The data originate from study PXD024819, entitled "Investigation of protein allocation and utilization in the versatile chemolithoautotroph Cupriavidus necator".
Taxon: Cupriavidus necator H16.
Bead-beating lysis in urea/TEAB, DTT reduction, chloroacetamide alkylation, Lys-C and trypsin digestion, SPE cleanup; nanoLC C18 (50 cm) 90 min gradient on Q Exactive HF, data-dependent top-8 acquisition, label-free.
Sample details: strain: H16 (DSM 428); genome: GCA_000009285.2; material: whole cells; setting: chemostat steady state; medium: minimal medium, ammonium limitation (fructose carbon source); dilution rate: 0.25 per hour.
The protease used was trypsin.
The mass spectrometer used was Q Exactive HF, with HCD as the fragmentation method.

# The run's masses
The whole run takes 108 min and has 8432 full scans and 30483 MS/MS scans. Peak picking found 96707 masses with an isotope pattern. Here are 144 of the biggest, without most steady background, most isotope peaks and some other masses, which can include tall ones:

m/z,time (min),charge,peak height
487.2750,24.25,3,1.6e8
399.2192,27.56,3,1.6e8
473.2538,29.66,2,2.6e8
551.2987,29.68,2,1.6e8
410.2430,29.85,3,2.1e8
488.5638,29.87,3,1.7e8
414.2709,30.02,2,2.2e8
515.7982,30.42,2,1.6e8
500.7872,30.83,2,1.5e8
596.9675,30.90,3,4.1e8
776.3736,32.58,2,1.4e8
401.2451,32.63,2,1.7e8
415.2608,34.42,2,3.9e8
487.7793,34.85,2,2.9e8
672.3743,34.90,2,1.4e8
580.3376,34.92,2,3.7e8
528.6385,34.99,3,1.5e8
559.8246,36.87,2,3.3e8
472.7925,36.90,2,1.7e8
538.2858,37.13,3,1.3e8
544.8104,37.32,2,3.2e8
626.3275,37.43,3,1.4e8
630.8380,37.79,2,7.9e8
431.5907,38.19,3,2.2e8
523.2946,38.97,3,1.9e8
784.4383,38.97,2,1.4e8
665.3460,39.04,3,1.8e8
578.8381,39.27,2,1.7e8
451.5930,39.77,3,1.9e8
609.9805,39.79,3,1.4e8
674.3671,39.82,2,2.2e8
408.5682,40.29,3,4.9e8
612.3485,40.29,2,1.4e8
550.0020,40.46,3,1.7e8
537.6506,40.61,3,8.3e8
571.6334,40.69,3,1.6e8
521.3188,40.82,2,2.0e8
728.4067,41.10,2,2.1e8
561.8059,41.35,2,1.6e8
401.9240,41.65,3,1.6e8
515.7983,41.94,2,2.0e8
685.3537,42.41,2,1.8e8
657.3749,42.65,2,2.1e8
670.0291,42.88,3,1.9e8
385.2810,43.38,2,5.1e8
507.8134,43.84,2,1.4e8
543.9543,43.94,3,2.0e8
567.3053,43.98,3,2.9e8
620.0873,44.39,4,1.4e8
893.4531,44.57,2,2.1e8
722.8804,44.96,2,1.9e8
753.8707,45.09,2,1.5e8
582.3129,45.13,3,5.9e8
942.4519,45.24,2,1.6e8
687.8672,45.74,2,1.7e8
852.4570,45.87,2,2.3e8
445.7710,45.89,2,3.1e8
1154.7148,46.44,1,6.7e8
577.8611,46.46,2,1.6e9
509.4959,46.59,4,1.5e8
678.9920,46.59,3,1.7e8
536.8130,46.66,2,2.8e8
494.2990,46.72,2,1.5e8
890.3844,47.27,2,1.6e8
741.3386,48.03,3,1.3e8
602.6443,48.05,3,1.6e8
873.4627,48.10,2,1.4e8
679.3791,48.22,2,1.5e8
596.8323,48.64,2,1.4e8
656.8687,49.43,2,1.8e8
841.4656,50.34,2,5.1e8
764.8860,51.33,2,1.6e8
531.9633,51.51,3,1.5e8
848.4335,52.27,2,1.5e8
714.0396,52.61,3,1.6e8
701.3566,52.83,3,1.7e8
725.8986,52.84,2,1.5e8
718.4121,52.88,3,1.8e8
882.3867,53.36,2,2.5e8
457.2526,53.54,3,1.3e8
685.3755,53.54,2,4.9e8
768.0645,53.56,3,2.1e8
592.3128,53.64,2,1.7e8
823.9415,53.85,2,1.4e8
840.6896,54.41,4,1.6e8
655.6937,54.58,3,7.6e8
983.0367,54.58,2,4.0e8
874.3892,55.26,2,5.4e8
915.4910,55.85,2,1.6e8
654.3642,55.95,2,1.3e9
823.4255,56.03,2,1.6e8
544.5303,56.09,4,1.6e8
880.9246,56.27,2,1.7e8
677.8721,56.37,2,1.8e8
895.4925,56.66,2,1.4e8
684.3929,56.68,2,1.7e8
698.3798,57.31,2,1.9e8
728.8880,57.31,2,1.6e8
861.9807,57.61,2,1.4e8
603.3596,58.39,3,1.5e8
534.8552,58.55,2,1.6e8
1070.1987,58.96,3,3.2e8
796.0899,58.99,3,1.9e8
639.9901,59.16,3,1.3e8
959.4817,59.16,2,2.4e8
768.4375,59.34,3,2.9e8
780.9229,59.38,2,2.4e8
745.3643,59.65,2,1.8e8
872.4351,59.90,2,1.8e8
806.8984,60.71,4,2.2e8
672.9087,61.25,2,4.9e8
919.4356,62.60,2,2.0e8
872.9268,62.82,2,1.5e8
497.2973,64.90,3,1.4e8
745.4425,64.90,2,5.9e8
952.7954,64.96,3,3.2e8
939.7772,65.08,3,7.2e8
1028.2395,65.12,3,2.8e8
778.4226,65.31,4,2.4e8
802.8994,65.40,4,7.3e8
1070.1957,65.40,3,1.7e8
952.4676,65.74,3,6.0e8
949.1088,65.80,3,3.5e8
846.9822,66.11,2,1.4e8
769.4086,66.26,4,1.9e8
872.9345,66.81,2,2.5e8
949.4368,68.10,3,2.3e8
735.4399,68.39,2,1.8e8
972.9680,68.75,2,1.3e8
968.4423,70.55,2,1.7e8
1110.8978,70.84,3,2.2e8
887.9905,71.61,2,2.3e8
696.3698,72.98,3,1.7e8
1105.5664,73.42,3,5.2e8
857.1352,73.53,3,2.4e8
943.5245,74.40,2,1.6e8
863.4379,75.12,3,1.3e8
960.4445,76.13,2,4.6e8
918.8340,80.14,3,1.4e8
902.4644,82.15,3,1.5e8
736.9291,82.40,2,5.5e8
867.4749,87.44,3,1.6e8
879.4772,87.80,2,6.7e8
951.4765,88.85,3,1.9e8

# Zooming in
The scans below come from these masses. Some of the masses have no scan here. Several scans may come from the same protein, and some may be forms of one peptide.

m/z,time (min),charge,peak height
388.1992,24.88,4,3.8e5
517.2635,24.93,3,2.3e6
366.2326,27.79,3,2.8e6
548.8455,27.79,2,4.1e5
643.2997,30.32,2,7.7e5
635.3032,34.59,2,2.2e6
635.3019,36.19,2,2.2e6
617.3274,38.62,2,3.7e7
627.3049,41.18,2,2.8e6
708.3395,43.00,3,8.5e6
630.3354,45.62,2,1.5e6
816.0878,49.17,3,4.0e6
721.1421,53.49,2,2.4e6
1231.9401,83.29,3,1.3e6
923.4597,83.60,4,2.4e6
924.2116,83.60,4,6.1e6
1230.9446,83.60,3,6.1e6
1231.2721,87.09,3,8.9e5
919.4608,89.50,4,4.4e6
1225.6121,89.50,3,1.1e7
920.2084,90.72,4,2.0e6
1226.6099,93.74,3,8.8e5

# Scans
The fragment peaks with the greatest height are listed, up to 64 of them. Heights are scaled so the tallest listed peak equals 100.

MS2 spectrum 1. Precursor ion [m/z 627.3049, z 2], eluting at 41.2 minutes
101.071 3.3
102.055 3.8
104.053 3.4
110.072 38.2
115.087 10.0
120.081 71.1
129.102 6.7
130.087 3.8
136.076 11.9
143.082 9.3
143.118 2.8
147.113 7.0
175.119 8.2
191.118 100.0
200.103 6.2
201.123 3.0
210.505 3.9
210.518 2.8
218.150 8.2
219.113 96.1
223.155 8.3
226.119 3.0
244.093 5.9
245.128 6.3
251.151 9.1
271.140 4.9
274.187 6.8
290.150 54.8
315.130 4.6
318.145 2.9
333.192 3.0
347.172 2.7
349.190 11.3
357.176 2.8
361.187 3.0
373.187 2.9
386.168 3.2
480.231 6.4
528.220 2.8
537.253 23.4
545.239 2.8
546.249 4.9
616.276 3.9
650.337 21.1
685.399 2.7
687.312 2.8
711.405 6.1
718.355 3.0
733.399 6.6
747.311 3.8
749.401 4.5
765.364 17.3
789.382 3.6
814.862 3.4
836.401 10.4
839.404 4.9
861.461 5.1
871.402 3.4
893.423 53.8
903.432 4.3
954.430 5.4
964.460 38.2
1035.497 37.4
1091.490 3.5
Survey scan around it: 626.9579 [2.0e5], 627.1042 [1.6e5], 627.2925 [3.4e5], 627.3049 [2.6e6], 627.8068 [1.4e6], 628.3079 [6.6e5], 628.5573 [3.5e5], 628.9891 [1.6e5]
Fragment ions:
147.11 y1
218.15 y2
349.19 y3
480.23 y4
537.25 y5
650.34 y6
765.36 y7
836.40 y8
893.42 y9
964.46 y10
1035.50 y11
219.11 b2
290.15 b3
361.19 b4
129.10 y1-H2O
130.09 y1-NH3
201.12 y2-NH3
191.12 a2
333.19 a4
115.09 internal AA-CO
143.08 internal AA
200.10 internal AAG
244.09 internal GAD
271.14 internal AAGA
315.13 internal AGAD
347.17 internal FAAG
357.18 internal GADI
104.05 Imm-M
120.08 Imm-F
Suggested sequence: AFAAGADIGMMAK
Confidence in the match: almost certain, 99%

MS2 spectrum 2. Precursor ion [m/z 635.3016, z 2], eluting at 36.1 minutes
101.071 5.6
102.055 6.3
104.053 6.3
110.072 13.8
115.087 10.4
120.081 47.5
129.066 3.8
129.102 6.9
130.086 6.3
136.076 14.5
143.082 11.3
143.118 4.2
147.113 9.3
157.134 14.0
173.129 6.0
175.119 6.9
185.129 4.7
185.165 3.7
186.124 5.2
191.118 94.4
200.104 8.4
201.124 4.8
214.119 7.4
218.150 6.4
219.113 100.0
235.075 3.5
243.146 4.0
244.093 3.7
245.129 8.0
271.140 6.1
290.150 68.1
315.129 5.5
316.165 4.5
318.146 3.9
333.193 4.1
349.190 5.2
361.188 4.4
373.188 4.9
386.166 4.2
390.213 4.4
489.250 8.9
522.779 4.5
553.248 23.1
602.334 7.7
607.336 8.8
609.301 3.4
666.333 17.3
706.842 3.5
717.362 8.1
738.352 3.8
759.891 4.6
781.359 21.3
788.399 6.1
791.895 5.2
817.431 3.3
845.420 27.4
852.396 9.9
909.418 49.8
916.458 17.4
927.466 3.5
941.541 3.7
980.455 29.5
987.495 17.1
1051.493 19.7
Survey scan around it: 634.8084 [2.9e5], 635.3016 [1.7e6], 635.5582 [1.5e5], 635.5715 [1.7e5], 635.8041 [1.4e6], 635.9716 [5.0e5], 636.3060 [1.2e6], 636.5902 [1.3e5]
Against scan 1, this peptide measures about 15.99 Da heavier. The peaks in common include that scan's b2, b3, b4, y1, y2 and y3. Moved by the same mass: scan 1's y5 to 553.25, y6 to 666.33, y7 to 781.36, y8 to 852.40, y9 to 909.42.
Fragment ions:
147.11 y1
218.15 y2
349.19 y3
553.25 y5
666.33 y6
781.36 y7
852.40 y8
909.42 y9
980.46 y10
1051.49 y11
219.11 b2
290.15 b3
361.19 b4
489.25 b6
717.36 b8
129.10 y1-H2O
130.09 y1-NH3
201.12 y2-NH3
602.33 y6-CH4SO
788.40 y8-CH4SO
845.42 y9-CH4SO
916.46 y10-CH4SO
987.50 y11-CH4SO
191.12 a2
333.19 a4
101.07 internal AG-CO
115.09 internal AA-CO
129.07 internal AG
143.08 internal AA
200.10 internal AAG
244.09 internal GAD
271.14 internal AAGA
315.13 internal AGAD
318.15 internal IGM(+15.99)
104.05 Imm-M
120.08 Imm-F
Suggested sequence: AFAAGADIGM(+15.99)MAK
Confidence in the match: highly likely, 95%

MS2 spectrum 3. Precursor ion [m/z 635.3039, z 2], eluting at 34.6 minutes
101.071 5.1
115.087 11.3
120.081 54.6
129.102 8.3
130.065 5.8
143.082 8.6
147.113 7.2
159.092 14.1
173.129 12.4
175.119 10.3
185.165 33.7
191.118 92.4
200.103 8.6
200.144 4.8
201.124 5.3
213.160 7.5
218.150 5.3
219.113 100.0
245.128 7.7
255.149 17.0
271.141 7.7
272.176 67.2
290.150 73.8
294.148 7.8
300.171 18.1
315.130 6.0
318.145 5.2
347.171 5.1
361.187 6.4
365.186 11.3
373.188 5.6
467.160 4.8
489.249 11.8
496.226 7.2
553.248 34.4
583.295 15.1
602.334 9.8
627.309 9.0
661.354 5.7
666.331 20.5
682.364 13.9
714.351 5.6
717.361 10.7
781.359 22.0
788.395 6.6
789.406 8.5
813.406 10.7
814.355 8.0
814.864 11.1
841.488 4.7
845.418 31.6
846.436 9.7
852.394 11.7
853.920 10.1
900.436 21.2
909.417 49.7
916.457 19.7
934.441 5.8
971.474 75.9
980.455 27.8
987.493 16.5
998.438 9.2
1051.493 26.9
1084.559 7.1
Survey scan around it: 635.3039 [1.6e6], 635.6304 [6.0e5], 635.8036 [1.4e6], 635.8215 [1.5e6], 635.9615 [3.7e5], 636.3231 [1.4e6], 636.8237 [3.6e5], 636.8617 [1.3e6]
The same precursor as scan 2, but 2 min earlier. A modification may sit on another residue here, which would move the fragments between the two sites. Recurring here: that scan's y2, y5, y6, y7, y8, y9, y10 and y11.
Fragment ions:
147.11 y1
218.15 y2
365.19 y3
496.23 y4
553.25 y5
666.33 y6
781.36 y7
852.39 y8
909.42 y9
980.46 y10
1051.49 y11
219.11 b2
290.15 b3
361.19 b4
489.25 b6
717.36 b8
129.10 y1-H2O
201.12 y2-NH3
602.33 y6-CH4SO
788.40 y8-CH4SO
845.42 y9-CH4SO
916.46 y10-CH4SO
987.49 y11-CH4SO
191.12 a2
115.09 internal AA-CO
143.08 internal AA
200.10 internal AAG
271.14 internal AAGA
315.13 internal AGAD
347.17 internal FAAG
120.08 Imm-F
Suggested sequence: AFAAGADIGMM(+15.99)AK
Confidence in the match: highly likely, 95%
Close rivals: AFAAGADIGM(+15.99)MAK [less likely, 5%]
Positional isomers that this scan does not fully resolve.
Another precursor seems to contribute: WIASMVAEAHR/2 at m/z 635.82, with y1 175.12, b2 300.17, y5 583.30, y6 682.36, y7 813.41, y8 900.44, y9 971.47, y10 1084.56

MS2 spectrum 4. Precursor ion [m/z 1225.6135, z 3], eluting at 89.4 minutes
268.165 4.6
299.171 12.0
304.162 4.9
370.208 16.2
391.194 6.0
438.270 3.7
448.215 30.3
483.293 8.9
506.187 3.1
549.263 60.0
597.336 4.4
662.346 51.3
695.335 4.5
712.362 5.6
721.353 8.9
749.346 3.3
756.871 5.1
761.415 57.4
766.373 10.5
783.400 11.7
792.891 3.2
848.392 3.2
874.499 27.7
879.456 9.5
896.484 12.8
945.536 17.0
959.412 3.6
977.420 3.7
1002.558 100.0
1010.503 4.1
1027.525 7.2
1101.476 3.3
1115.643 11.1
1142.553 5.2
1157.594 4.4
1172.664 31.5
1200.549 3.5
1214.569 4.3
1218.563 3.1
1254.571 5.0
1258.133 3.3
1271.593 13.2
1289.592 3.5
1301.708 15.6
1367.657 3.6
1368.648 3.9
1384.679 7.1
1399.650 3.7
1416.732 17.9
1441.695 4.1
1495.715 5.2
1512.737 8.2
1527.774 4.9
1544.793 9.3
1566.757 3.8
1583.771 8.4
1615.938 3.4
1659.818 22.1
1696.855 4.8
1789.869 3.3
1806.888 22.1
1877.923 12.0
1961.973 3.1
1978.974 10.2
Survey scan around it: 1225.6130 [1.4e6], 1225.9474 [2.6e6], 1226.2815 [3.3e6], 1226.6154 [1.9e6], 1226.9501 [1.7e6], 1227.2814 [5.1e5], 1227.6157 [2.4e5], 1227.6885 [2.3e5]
Fragment ions:
304.16 y2
391.19 y3
448.22 y4
549.26 y5
662.35 y6
761.42 y7
874.50 y8
945.54 y9
1002.56 y10
1115.64 y11
1172.66 y12
1301.71 y13
1416.73 y14
1544.79 y15
1659.82 y16
1806.89 y17
1877.92 y18
1978.97 y19
299.17 b3
370.21 b4
483.29 b5
597.34 b6
712.36 b7
783.40 b8
896.48 b9
1027.53 b10
1142.55 b11
1271.59 b12
1384.68 b13
1441.70 b14
1512.74 b15
1583.77 b16
1696.86 b17
1527.77 y15-NH3
1789.87 y17-NH3
1258.13 y25-H2O^2
695.34 b7-NH3
766.37 b8-NH3
879.46 b9-NH3
1010.50 b10-NH3
1254.57 b12-NH3
1367.66 b13-NH3
1495.72 b15-NH3
1566.76 b16-NH3
506.19 internal FDQD
Suggested sequence: ALNALNDALMDELGAALTAFDQDEGIGAIVITGSER
Confidence in the match: almost certain, 99%

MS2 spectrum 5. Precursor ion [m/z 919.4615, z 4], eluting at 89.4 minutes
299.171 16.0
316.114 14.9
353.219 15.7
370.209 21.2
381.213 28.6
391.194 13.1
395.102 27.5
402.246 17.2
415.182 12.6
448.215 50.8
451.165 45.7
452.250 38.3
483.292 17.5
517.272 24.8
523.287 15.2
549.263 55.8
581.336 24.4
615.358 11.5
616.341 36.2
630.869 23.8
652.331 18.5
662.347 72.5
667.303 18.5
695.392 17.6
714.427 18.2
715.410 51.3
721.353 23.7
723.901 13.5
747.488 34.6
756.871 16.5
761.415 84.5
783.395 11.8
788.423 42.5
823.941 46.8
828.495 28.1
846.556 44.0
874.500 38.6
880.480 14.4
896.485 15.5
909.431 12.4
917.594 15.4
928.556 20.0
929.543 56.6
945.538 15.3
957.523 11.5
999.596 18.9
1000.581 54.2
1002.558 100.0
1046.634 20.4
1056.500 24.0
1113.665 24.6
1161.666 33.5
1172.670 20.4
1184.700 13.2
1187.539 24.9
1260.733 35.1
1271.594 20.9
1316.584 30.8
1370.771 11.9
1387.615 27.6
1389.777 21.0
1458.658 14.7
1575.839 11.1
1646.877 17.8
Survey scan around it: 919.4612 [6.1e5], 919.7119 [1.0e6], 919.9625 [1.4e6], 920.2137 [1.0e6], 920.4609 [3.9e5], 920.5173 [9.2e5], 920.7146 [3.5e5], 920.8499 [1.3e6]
Same neutral mass as scan 4, at another charge and at about the same time. Recurring here: that scan's y4, y5, y6, y7, y8, y9, y10 and y12.
Fragment ions:
391.19 y3
448.22 y4
549.26 y5
662.35 y6
761.42 y7
381.21 y7^2
874.50 y8
945.54 y9
1002.56 y10
1172.67 y12
299.17 b3
370.21 b4
483.29 b5
783.40 b8
896.49 b9
1271.59 b12
415.18 internal DELG
Suggested sequence: ALNALNDALMDELGAALTAFDQDEGIGAIVITGSER
Confidence in the match: highly likely, 90%

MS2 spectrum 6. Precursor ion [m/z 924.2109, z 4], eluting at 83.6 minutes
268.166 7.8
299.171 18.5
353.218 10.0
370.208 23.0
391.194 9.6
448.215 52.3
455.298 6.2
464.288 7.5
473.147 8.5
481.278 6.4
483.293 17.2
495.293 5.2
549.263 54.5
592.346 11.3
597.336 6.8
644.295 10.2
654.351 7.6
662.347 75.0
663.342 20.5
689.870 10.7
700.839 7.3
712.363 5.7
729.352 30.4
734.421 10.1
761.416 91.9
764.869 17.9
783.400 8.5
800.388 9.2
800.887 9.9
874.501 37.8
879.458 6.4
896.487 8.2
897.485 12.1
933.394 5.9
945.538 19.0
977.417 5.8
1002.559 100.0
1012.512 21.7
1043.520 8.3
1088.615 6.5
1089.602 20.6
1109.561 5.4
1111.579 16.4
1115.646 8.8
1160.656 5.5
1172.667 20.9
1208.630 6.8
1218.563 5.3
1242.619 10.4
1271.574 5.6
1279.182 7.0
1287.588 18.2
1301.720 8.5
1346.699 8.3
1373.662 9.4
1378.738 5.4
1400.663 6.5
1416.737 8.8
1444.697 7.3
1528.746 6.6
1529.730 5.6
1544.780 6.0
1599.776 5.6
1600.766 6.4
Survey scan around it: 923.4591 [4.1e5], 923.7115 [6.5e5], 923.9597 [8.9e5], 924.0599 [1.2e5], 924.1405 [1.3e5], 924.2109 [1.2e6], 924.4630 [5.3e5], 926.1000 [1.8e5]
Fragment ions:
391.19 y3
448.22 y4
549.26 y5
662.35 y6
761.42 y7
874.50 y8
945.54 y9
1002.56 y10
1115.65 y11
1172.67 y12
1416.74 y14
1544.78 y15
299.17 b3
370.21 b4
483.29 b5
597.34 b6
712.36 b7
783.40 b8
896.49 b9
1043.52 b10
1287.59 b12
1400.66 b13
1599.78 b16
879.46 b9-NH3
455.30 a5
897.49 b9 13C
1600.77 b16 13C
Suggested sequence: ALNALNDALM(+15.99)DELGAALTAFDQDEGIGAIVITGSER via the M+3 peak
Confidence in the match: almost certain, 98%

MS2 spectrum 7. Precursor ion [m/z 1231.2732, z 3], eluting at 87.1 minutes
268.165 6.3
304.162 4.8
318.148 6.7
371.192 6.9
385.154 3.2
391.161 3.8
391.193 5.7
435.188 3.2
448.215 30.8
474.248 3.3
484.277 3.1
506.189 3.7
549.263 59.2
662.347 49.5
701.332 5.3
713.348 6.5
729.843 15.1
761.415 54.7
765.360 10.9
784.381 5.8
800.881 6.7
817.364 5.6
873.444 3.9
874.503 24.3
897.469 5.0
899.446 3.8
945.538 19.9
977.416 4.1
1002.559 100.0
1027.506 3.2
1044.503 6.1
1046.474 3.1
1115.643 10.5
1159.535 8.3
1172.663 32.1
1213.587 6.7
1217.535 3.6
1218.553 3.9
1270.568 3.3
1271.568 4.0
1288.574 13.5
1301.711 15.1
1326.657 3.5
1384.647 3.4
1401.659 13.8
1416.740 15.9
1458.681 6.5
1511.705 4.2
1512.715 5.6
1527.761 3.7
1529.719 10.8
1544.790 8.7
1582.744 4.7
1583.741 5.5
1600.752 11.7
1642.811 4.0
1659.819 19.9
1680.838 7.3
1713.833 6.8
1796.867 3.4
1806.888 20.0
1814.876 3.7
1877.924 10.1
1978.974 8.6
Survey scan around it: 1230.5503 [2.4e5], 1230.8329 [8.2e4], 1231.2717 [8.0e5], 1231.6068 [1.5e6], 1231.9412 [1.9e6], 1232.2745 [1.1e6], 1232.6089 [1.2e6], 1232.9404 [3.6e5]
Relative to scan 4, the neutral mass is about 16.98 Da heavier. Recurring here: that scan's y12, y13, y14, y15, y16, y17, y18 and y19. Moved by the same mass: scan 4's b10 to 1044.50, b11 to 1159.54, b12 to 1288.57, b13 to 1401.66, b14 to 1458.68.
Fragment ions:
304.16 y2
391.19 y3
448.22 y4
549.26 y5
662.35 y6
761.42 y7
874.50 y8
945.54 y9
1002.56 y10
1115.64 y11
1172.66 y12
1301.71 y13
1416.74 y14
1544.79 y15
1659.82 y16
1806.89 y17
1877.92 y18
1978.97 y19
371.19 b4
484.28 b5
713.35 b7
784.38 b8
897.47 b9
1044.50 b10
1159.54 b11
1288.57 b12
1401.66 b13
1458.68 b14
1529.72 b15
1600.75 b16
1713.83 b17
1814.88 b18
1527.76 y15-NH3
1270.57 b12-H2O
1511.71 b15-H2O
1582.74 b16-H2O
1583.74 b16-NH3
1796.87 b18-H2O
391.16 internal FDQ
435.19 internal TAFD
506.19 internal FDQD
1271.57 b12-H2O 13C
1512.72 b15-H2O 13C
Suggested sequence: ALN(+0.98)ALNDALM(+15.99)DELGAALTAFDQDEGIGAIVITGSER
Confidence in the match: highly likely, 95%

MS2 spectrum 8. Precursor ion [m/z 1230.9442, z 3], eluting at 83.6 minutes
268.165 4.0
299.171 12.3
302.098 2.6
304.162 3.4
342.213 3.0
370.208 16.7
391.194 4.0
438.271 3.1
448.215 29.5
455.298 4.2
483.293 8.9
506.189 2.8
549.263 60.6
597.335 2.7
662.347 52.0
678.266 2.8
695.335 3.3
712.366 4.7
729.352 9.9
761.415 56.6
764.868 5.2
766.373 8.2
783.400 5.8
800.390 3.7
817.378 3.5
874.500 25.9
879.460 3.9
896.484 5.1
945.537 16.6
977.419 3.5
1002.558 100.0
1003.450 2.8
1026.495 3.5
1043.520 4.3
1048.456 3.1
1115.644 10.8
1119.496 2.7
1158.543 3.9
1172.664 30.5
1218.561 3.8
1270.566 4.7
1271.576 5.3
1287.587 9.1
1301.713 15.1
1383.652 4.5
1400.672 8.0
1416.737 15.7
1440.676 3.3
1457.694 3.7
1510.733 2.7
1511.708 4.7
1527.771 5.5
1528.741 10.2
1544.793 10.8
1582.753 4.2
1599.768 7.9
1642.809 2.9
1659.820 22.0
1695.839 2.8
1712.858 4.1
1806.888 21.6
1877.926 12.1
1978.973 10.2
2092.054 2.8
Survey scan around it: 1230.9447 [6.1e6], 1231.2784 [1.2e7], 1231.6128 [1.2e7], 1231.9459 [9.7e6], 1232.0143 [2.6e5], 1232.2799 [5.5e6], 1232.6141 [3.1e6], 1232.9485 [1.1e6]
Compared with scan 7, the neutral mass is about 0.99 Da lighter. Recurring here: scan 7's y12, y13, y14, y15, y16, y17, y18 and y19. Moved by the same mass: scan 7's b4 to 370.21, b5 to 483.29, b7 to 712.37, b8 to 783.40, b9 to 896.48.
Fragment ions:
304.16 y2
391.19 y3
448.22 y4
549.26 y5
662.35 y6
761.42 y7
874.50 y8
945.54 y9
1002.56 y10
1115.64 y11
1172.66 y12
1301.71 y13
1416.74 y14
1544.79 y15
1659.82 y16
1806.89 y17
1877.93 y18
1978.97 y19
2092.05 y20
299.17 b3
370.21 b4
483.29 b5
597.34 b6
712.37 b7
783.40 b8
896.48 b9
1043.52 b10
1158.54 b11
1287.59 b12
1400.67 b13
1457.69 b14
1528.74 b15
1599.77 b16
1712.86 b17
1527.77 y15-NH3
695.34 b7-NH3
766.37 b8-NH3
879.46 b9-NH3
1026.50 b10-NH3
1270.57 b12-NH3
1383.65 b13-NH3
1440.68 b14-NH3
1510.73 b15-H2O
1511.71 b15-NH3
1582.75 b16-NH3
1695.84 b17-NH3
342.21 a4
455.30 a5
302.10 internal DEG
506.19 internal FDQD
1271.58 b12-NH3 13C
Suggested sequence: ALNALNDALM(+15.99)DELGAALTAFDQDEGIGAIVITGSER
Confidence in the match: almost certain, 99%

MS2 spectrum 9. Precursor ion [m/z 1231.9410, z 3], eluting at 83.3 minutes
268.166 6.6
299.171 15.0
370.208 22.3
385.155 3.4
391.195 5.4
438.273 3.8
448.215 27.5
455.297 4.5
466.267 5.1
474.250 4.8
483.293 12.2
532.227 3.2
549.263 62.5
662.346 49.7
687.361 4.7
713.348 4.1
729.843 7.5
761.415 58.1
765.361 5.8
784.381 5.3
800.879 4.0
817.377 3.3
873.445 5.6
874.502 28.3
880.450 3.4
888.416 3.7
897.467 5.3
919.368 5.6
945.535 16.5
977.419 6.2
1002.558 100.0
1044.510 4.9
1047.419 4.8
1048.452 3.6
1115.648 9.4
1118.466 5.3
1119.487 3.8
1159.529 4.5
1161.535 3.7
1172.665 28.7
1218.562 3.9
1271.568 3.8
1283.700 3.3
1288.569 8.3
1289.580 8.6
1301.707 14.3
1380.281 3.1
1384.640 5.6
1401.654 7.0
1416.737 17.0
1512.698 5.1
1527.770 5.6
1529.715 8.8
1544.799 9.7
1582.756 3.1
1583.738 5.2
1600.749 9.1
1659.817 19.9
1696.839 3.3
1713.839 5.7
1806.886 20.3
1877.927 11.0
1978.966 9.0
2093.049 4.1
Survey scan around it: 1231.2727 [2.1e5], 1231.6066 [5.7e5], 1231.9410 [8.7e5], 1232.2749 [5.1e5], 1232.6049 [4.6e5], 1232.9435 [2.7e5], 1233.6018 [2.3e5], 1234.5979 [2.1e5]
Fragment ions:
391.20 y3
448.22 y4
549.26 y5
662.35 y6
761.42 y7
874.50 y8
945.54 y9
1002.56 y10
1115.65 y11
1172.67 y12
1301.71 y13
1416.74 y14
1544.80 y15
1659.82 y16
1806.89 y17
1877.93 y18
1978.97 y19
299.17 b3
370.21 b4
483.29 b5
713.35 b7
784.38 b8
897.47 b9
1044.51 b10
1159.53 b11
1288.57 b12
1401.65 b13
1529.72 b15
1600.75 b16
1713.84 b17
1283.70 y13-H2O
1527.77 y15-NH3
466.27 b5-NH3
1384.64 b13-NH3
1512.70 b15-NH3
1583.74 b16-NH3
455.30 a5
1289.58 b12 13C
Suggested sequence: ALNALN(+0.98)DALM(+15.99)DELGAALTAFDQDEGIGAIVITGSER via the M+2 peak
Confidence in the match: highly likely, 90%

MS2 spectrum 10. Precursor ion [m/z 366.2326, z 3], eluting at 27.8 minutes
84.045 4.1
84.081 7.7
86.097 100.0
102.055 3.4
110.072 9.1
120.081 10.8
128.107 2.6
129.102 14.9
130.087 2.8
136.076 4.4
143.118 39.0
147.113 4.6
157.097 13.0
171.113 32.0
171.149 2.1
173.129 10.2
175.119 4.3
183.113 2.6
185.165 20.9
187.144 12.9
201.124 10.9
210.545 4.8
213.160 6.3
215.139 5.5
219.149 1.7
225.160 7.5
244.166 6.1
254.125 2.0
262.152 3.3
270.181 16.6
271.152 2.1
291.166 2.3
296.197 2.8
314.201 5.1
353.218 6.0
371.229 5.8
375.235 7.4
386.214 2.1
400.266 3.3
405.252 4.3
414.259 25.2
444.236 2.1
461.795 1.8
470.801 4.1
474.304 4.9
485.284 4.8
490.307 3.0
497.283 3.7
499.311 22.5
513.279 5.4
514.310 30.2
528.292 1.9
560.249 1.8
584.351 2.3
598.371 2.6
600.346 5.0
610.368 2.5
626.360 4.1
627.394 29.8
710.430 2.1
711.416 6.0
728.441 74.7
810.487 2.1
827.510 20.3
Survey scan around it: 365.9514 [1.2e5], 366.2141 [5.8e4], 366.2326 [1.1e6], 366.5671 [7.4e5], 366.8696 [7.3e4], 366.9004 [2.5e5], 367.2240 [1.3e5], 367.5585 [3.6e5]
Fragment ions:
147.11 y1
244.17 y2
400.27 y3
514.31 y4
627.39 y5
314.20 y5^2
728.44 y6
827.51 y7
414.26 y7^2
470.80 y8^2
499.31 y9^2
157.10 b2
270.18 b3
130.09 y1-NH3
497.28 y4-NH3
610.37 y5-NH3
710.43 y6-H2O
711.42 y6-NH3
810.49 y7-NH3
405.25 y7-H2O^2
461.80 y8-H2O^2
490.31 y9-H2O^2
129.10 a2
143.12 internal GL-CO
171.11 internal GL
173.13 internal VT-CO
183.11 internal VT-H2O
185.17 internal LV-CO
187.14 internal TL-CO
201.12 internal VT
213.16 internal LV
215.14 internal TL
271.15 internal NR
371.23 internal GLVT
485.28 internal TLNR
84.08 Imm-K-NH3
86.10 Imm-L/I
Suggested sequence: VGLVTLNRPK
Confidence in the match: almost certain, 99%

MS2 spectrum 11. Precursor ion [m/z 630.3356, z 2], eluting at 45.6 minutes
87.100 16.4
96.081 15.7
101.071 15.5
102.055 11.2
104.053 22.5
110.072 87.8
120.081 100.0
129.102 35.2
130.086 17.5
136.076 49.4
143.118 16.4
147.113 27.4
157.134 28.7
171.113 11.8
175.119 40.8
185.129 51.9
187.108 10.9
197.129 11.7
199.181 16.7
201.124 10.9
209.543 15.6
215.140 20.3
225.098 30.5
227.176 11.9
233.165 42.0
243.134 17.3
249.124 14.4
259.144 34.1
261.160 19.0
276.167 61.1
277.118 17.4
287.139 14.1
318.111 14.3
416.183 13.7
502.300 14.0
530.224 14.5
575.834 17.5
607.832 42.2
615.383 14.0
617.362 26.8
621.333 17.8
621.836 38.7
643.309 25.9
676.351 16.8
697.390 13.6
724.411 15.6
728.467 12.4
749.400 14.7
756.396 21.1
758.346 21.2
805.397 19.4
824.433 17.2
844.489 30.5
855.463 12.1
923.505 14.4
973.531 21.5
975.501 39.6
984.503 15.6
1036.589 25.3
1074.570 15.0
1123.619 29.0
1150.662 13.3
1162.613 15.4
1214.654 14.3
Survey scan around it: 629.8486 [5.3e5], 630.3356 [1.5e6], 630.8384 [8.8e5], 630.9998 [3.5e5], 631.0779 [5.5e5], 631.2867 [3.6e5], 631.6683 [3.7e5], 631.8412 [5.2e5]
Fragment ions:
175.12 y1
276.17 y2
617.36 y5
844.49 y7
973.53 y8
287.14 b2
416.18 b3
530.22 b4
643.31 b5
756.40 b6
855.46 b7
984.50 b8
96.08 a1
259.14 a2
621.33 parent-H2O^2
102.06 Imm-E
136.08 Imm-Y
Suggested sequence: (+26.02)-PYENILVETR
Confidence in the match: highly likely, 85%

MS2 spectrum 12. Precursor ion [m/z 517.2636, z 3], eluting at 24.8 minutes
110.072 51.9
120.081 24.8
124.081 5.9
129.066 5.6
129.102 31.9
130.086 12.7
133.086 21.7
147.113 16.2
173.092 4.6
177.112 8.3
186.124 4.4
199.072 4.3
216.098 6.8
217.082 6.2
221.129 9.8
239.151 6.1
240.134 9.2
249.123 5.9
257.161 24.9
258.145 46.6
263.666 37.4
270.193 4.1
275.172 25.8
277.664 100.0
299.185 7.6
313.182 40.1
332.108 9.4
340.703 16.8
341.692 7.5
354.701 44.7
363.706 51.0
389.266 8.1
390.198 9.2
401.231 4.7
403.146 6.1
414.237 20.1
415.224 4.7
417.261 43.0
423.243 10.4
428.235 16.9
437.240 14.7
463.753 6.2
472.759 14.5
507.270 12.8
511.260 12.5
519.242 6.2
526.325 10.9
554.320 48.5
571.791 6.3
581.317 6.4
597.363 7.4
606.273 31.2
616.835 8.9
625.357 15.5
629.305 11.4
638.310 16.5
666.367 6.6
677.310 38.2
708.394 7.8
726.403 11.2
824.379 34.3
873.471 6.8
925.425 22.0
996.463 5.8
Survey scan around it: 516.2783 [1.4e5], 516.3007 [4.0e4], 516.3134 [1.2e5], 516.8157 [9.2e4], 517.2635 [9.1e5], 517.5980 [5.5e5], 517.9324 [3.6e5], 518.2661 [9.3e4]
Fragment ions:
147.11 y1
275.17 y2
390.20 y3
519.24 y4
606.27 y5
677.31 y6
824.38 y7
925.43 y8
996.46 y9
270.19 b2
417.26 b3
554.32 b4
277.66 b4^2
625.36 b5
313.18 b5^2
726.40 b6
363.71 b6^2
873.47 b7
437.24 b7^2
472.76 b8^2
638.31 b11^2
129.10 y1-H2O
130.09 y1-NH3
257.16 y2-H2O
258.15 y2-NH3
708.39 b6-H2O
354.70 b6-H2O^2
428.24 b7-H2O^2
463.75 b8-H2O^2
507.27 b9-H2O^2
571.79 b10-H2O^2
629.31 b11-H2O^2
389.27 a3
526.33 a4
597.36 a5
511.26 parent-H2O^3
173.09 internal AT
199.07 internal SE-H2O
217.08 internal SE
221.13 internal TF-CO
249.12 internal TF
332.11 internal SED
403.15 internal ASED
110.07 Imm-H
120.08 Imm-F
Suggested sequence: RLFHATFASEDQK
Confidence in the match: almost certain, 99%

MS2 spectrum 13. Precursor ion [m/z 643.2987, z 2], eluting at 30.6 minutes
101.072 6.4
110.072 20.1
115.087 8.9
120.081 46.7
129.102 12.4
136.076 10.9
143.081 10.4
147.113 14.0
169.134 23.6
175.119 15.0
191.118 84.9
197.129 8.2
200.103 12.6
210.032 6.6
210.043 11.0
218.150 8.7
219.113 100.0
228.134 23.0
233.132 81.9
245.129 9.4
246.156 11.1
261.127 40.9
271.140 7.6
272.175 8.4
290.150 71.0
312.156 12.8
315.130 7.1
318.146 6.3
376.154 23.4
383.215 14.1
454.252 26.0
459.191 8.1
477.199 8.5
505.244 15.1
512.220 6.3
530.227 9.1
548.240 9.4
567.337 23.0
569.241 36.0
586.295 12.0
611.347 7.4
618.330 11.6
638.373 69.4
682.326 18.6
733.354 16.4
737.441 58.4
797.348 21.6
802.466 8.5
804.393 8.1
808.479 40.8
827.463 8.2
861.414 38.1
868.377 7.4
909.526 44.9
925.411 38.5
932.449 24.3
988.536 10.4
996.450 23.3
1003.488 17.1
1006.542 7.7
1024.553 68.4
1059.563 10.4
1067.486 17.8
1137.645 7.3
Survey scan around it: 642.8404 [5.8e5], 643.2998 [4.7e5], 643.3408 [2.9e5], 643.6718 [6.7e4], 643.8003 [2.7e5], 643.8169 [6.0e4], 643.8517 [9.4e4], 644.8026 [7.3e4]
Compared with scan 3, the neutral mass is about 15.99 Da heavier. The peaks in common include scan 3's b2, b3, y1 and y2. Moved by the same mass: scan 3's y4 to 512.22, y5 to 569.24, y6 to 682.33, y7 to 797.35, y9 to 925.41.
Fragment ions:
147.11 y1
218.15 y2
512.22 y4
569.24 y5
682.33 y6
797.35 y7
925.41 y9
996.45 y10
1067.49 y11
219.11 b2
290.15 b3
129.10 y1-H2O
505.24 y5-CH4SO
618.33 y6-CH4SO
733.35 y7-CH4SO
804.39 y8-CH4SO
861.41 y9-CH4SO
932.45 y10-CH4SO
1003.49 y11-CH4SO
191.12 a2
200.10 internal AAG
271.14 internal AAGA
315.13 internal AGAD
318.15 internal IGM(+15.99)
120.08 Imm-F
Suggested sequence: AFAAGADIGM(+15.99)M(+15.99)AK
Confidence in the match: almost certain, 99%
Another precursor seems to contribute: M(+15.99)LDTAVALAHAR/2 at m/z 642.84, with y1 175.12, y2 246.16, b2 261.13, b3 376.15, y3 383.22, y4 454.25, b4 477.20, b5 548.24, y5 567.34, y6 638.37, y7 737.44, y8 808.48, y9 909.53, y10 1024.55

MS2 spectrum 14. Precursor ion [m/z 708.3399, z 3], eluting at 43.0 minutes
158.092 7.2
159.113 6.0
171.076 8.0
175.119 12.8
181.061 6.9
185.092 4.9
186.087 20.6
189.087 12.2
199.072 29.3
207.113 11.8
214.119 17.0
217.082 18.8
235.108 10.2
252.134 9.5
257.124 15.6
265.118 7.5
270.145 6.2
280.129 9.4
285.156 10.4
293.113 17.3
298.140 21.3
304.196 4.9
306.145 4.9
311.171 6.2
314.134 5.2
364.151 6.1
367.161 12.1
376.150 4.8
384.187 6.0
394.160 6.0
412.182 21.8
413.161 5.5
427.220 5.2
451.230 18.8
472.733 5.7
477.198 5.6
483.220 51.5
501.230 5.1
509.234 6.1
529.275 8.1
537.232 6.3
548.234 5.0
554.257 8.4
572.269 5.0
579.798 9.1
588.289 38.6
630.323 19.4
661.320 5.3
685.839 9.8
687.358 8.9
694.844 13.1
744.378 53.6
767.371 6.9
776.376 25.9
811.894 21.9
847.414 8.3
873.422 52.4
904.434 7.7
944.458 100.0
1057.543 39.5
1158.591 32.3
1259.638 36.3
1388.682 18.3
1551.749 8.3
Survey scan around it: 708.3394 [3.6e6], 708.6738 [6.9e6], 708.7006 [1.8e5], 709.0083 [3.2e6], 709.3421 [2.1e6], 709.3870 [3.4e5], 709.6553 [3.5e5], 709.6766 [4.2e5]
Fragment ions:
175.12 y1
451.23 y3
588.29 y4
687.36 y5
744.38 y6
873.42 y7
944.46 y8
472.73 y8^2
1057.54 y9
529.28 y9^2
1158.59 y10
579.80 y10^2
1259.64 y11
630.32 y11^2
1388.68 y12
694.84 y12^2
1551.75 y13
776.38 y13^2
811.89 y14^2
847.41 y15^2
904.43 y16^2
217.08 b2
501.23 b5
572.27 b6
158.09 y1-NH3
685.84 y12-H2O^2
767.37 y13-H2O^2
199.07 b2-H2O
298.14 b3-H2O
412.18 b4-H2O
483.22 b5-H2O
554.26 b6-H2O
189.09 a2
186.09 internal NA
207.11 internal AY-CO
214.12 internal VN
235.11 internal AY
257.12 internal NAA
265.12 internal YE-CO
285.16 internal VNA
293.11 internal YE
306.15 internal AAY
364.15 internal AYE
376.15 internal YET-H2O
394.16 internal YET
Suggested sequence: ESVNAAYETTLAEGVHFER
Confidence in the match: almost certain, 99%

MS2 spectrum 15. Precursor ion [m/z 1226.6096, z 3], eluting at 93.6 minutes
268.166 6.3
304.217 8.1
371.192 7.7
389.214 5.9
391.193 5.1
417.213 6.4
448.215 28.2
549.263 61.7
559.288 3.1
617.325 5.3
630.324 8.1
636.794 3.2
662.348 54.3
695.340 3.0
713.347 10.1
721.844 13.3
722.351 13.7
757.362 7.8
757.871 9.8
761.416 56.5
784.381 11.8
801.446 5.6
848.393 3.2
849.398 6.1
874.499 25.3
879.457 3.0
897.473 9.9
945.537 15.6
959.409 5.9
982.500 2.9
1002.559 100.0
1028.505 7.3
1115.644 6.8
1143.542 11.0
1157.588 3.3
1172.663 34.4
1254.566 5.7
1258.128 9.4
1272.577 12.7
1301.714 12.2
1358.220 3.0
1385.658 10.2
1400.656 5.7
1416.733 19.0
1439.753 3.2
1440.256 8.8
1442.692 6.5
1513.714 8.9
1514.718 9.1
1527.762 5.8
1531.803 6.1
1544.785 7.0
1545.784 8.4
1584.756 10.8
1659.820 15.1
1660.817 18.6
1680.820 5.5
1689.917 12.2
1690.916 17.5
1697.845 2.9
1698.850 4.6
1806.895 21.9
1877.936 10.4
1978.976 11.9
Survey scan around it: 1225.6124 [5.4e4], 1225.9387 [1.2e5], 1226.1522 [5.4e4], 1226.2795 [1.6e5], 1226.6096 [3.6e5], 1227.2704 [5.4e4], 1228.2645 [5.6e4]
Fragment ions:
391.19 y3
448.22 y4
549.26 y5
662.35 y6
761.42 y7
874.50 y8
945.54 y9
1002.56 y10
1115.64 y11
1172.66 y12
1301.71 y13
1416.73 y14
1544.79 y15
1659.82 y16
1806.90 y17
1877.94 y18
1978.98 y19
371.19 b4
713.35 b7
784.38 b8
897.47 b9
1028.51 b10
1143.54 b11
1272.58 b12
1385.66 b13
1442.69 b14
1513.71 b15
1584.76 b16
1697.85 b17
1527.76 y15-NH3
1258.13 y25-H2O^2
695.34 b7-H2O
879.46 b9-H2O
1254.57 b12-H2O
1680.82 b17-NH3
1514.72 b15 13C
1545.78 y15 13C
1660.82 y16 13C
1698.85 b17 13C
Suggested sequence: ALN(+0.98)ALNDALMDELGAALTAFDQDEGIGAIVITGSER via the M+2 peak
Confidence in the match: highly likely, 85%

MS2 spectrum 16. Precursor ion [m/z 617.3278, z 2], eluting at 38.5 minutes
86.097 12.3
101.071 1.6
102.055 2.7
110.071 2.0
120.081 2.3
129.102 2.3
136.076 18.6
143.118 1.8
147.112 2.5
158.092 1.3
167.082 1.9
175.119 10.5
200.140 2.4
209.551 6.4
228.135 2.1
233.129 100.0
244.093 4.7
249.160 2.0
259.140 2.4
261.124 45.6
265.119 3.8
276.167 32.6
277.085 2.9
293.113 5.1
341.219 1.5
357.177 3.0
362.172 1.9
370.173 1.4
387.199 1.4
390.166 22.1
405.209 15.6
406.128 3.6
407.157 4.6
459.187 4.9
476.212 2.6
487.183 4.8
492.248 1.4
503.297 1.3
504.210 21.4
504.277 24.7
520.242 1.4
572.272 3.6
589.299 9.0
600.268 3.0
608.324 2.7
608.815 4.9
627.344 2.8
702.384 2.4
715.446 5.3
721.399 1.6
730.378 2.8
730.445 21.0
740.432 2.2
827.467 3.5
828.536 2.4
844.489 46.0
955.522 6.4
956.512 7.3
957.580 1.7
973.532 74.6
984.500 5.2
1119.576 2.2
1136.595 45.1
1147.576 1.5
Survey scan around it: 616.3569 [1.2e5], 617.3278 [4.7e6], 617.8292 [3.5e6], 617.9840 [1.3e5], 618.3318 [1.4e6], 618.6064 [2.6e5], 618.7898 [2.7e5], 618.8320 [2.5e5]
Against scan 11, this peptide measures about 26.02 Da lighter. Shared peaks include scan 11's y1, y2, y7 and y8. Shifted by that mass: that scan's b2 to 261.12, b3 to 390.17, b4 to 504.21, b6 to 730.38.
Fragment ions:
175.12 y1
276.17 y2
405.21 y3
504.28 y4
730.45 y6
844.49 y7
973.53 y8
1136.60 y9
261.12 b2
390.17 b3
504.21 b4
730.38 b6
158.09 y1-NH3
259.14 y2-NH3
387.20 y3-H2O
827.47 y7-NH3
955.52 y8-H2O
956.51 y8-NH3
1119.58 y9-NH3
487.18 b4-NH3
600.27 b5-NH3
233.13 a2
362.17 a3
476.21 a4
702.38 a6
608.32 parent-H2O^2
608.82 parent-NH3^2
200.14 internal NI-CO
228.14 internal NI
244.09 internal EN
265.12 internal YE-CO
293.11 internal YE
341.22 internal NIL
357.18 internal ENI
407.16 internal YEN
520.24 internal YENI
86.10 Imm-L/I
102.06 Imm-E
136.08 Imm-Y
Suggested sequence: PYENILVETR
Confidence in the match: almost certain, 99%
Another precursor seems to contribute: M(+15.99)EEIVIVSAAR/2 at m/z 617.33, with b2 277.09, b3 406.13, y5 503.30, y7 715.45, y8 828.54

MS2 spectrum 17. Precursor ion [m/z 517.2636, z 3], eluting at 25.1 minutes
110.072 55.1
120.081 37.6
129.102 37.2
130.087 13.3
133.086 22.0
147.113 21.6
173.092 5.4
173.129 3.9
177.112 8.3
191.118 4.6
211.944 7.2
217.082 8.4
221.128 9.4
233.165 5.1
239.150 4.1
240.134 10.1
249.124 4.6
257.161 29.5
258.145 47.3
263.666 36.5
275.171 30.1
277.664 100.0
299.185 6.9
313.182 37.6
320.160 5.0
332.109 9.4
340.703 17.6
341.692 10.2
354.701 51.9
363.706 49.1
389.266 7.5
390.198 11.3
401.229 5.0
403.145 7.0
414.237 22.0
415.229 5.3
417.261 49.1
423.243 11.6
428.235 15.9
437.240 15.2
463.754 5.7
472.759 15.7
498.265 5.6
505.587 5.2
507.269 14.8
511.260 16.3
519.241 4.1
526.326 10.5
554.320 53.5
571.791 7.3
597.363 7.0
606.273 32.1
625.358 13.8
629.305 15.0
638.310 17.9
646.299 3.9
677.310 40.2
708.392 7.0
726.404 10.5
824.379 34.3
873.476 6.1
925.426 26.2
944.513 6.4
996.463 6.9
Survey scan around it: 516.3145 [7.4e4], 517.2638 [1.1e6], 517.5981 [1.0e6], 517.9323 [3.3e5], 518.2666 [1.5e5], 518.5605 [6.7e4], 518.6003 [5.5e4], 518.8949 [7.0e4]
The same precursor as scan 12 and at about the same time. Recurring here: that scan's y2, y3, y4, y5, y6, y7, y8 and y9.
Fragment ions:
147.11 y1
275.17 y2
390.20 y3
519.24 y4
606.27 y5
677.31 y6
824.38 y7
925.43 y8
996.46 y9
417.26 b3
554.32 b4
277.66 b4^2
625.36 b5
313.18 b5^2
726.40 b6
363.71 b6^2
873.48 b7
437.24 b7^2
944.51 b8
472.76 b8^2
638.31 b11^2
129.10 y1-H2O
130.09 y1-NH3
257.16 y2-H2O
258.15 y2-NH3
708.39 b6-H2O
354.70 b6-H2O^2
428.24 b7-H2O^2
463.75 b8-H2O^2
507.27 b9-H2O^2
571.79 b10-H2O^2
629.31 b11-H2O^2
389.27 a3
526.33 a4
597.36 a5
511.26 parent-H2O^3
173.09 internal AT
217.08 internal SE
221.13 internal TF-CO
249.12 internal TF
320.16 internal ATF
332.11 internal SED
403.15 internal ASED
110.07 Imm-H
120.08 Imm-F
Suggested sequence: RLFHATFASEDQK
Confidence in the match: almost certain, 99%

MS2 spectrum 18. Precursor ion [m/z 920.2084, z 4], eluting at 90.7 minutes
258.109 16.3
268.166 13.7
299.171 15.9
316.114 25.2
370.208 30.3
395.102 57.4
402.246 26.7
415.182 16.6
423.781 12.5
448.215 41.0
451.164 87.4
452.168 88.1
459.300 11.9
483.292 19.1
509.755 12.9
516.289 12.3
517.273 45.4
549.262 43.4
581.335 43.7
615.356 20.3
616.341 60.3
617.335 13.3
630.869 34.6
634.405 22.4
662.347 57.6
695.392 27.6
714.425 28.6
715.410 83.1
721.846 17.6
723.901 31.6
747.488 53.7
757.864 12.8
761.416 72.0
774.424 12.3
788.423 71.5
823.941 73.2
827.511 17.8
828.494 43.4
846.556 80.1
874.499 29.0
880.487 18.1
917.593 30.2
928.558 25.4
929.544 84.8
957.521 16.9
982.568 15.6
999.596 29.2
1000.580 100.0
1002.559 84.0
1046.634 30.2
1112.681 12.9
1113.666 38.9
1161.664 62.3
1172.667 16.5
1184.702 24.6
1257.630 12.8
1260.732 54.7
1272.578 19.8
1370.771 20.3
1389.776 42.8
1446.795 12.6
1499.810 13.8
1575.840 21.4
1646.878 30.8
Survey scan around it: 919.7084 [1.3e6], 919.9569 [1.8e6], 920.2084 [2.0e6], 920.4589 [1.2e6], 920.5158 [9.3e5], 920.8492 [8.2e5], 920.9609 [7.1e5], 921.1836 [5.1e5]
Fragment ions:
448.22 y4
549.26 y5
662.35 y6
761.42 y7
874.50 y8
1002.56 y10
1172.67 y12
299.17 b3
370.21 b4
483.29 b5
1272.58 b12
Suggested sequence: ALNALN(+0.98)DALMDELGAALTAFDQDEGIGAIVITGSER via the M+2 peak
Confidence in the match: highly likely, 90%

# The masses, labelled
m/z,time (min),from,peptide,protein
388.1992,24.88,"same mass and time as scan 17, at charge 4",RLFHATFASEDQK,enoyl-CoA hydratase (Q0K6J5)
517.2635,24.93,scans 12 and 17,RLFHATFASEDQK,enoyl-CoA hydratase (Q0K6J5)
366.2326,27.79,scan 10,VGLVTLNRPK,enoyl-CoA hydratase (Q0K6J5)
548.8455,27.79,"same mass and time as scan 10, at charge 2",VGLVTLNRPK,enoyl-CoA hydratase (Q0K6J5)
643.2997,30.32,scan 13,AFAAGADIGM(+15.99)M(+15.99)AK,enoyl-CoA hydratase (Q0K6J5)
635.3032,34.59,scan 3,AFAAGADIGMM(+15.99)AK (site uncertain),enoyl-CoA hydratase (Q0K6J5)
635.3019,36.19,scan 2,AFAAGADIGM(+15.99)MAK,enoyl-CoA hydratase (Q0K6J5)
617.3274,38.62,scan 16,PYENILVETR,enoyl-CoA hydratase (Q0K6J5)
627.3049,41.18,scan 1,AFAAGADIGMMAK,enoyl-CoA hydratase (Q0K6J5)
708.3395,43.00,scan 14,ESVNAAYETTLAEGVHFER,enoyl-CoA hydratase (Q0K6J5)
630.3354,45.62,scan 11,(+26.02)-PYENILVETR,enoyl-CoA hydratase (Q0K6J5)
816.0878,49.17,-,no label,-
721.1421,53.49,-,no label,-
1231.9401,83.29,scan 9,ALNALN(+0.98)DALM(+15.99)DELGAALTAFDQDEGIGAIVITGSER via the M+2 peak,enoyl-CoA hydratase (Q0K6J5)
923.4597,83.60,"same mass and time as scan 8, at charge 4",ALNALNDALM(+15.99)DELGAALTAFDQDEGIGAIVITGSER,enoyl-CoA hydratase (Q0K6J5)
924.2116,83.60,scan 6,ALNALNDALM(+15.99)DELGAALTAFDQDEGIGAIVITGSER via the M+3 peak,enoyl-CoA hydratase (Q0K6J5)
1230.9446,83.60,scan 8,ALNALNDALM(+15.99)DELGAALTAFDQDEGIGAIVITGSER,enoyl-CoA hydratase (Q0K6J5)
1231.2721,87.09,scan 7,ALN(+0.98)ALNDALM(+15.99)DELGAALTAFDQDEGIGAIVITGSER,enoyl-CoA hydratase (Q0K6J5)
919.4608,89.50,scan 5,ALNALNDALMDELGAALTAFDQDEGIGAIVITGSER,enoyl-CoA hydratase (Q0K6J5)
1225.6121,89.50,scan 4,ALNALNDALMDELGAALTAFDQDEGIGAIVITGSER,enoyl-CoA hydratase (Q0K6J5)
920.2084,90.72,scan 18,ALNALN(+0.98)DALMDELGAALTAFDQDEGIGAIVITGSER via the M+2 peak,enoyl-CoA hydratase (Q0K6J5)
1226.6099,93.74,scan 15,ALN(+0.98)ALNDALMDELGAALTAFDQDEGIGAIVITGSER via the M+2 peak,enoyl-CoA hydratase (Q0K6J5)

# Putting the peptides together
- Scans 1, 2, 3, 4, 5, 6, 7, 8, 9, 10, 11, 12, 13, 14, 15, 16, 17 and 18: 6 peptides of enoyl-CoA hydratase (H16_A3307, Q0K6J5). These scans cover residues 2-11, 14-72 and 210-241 of its 258 residues.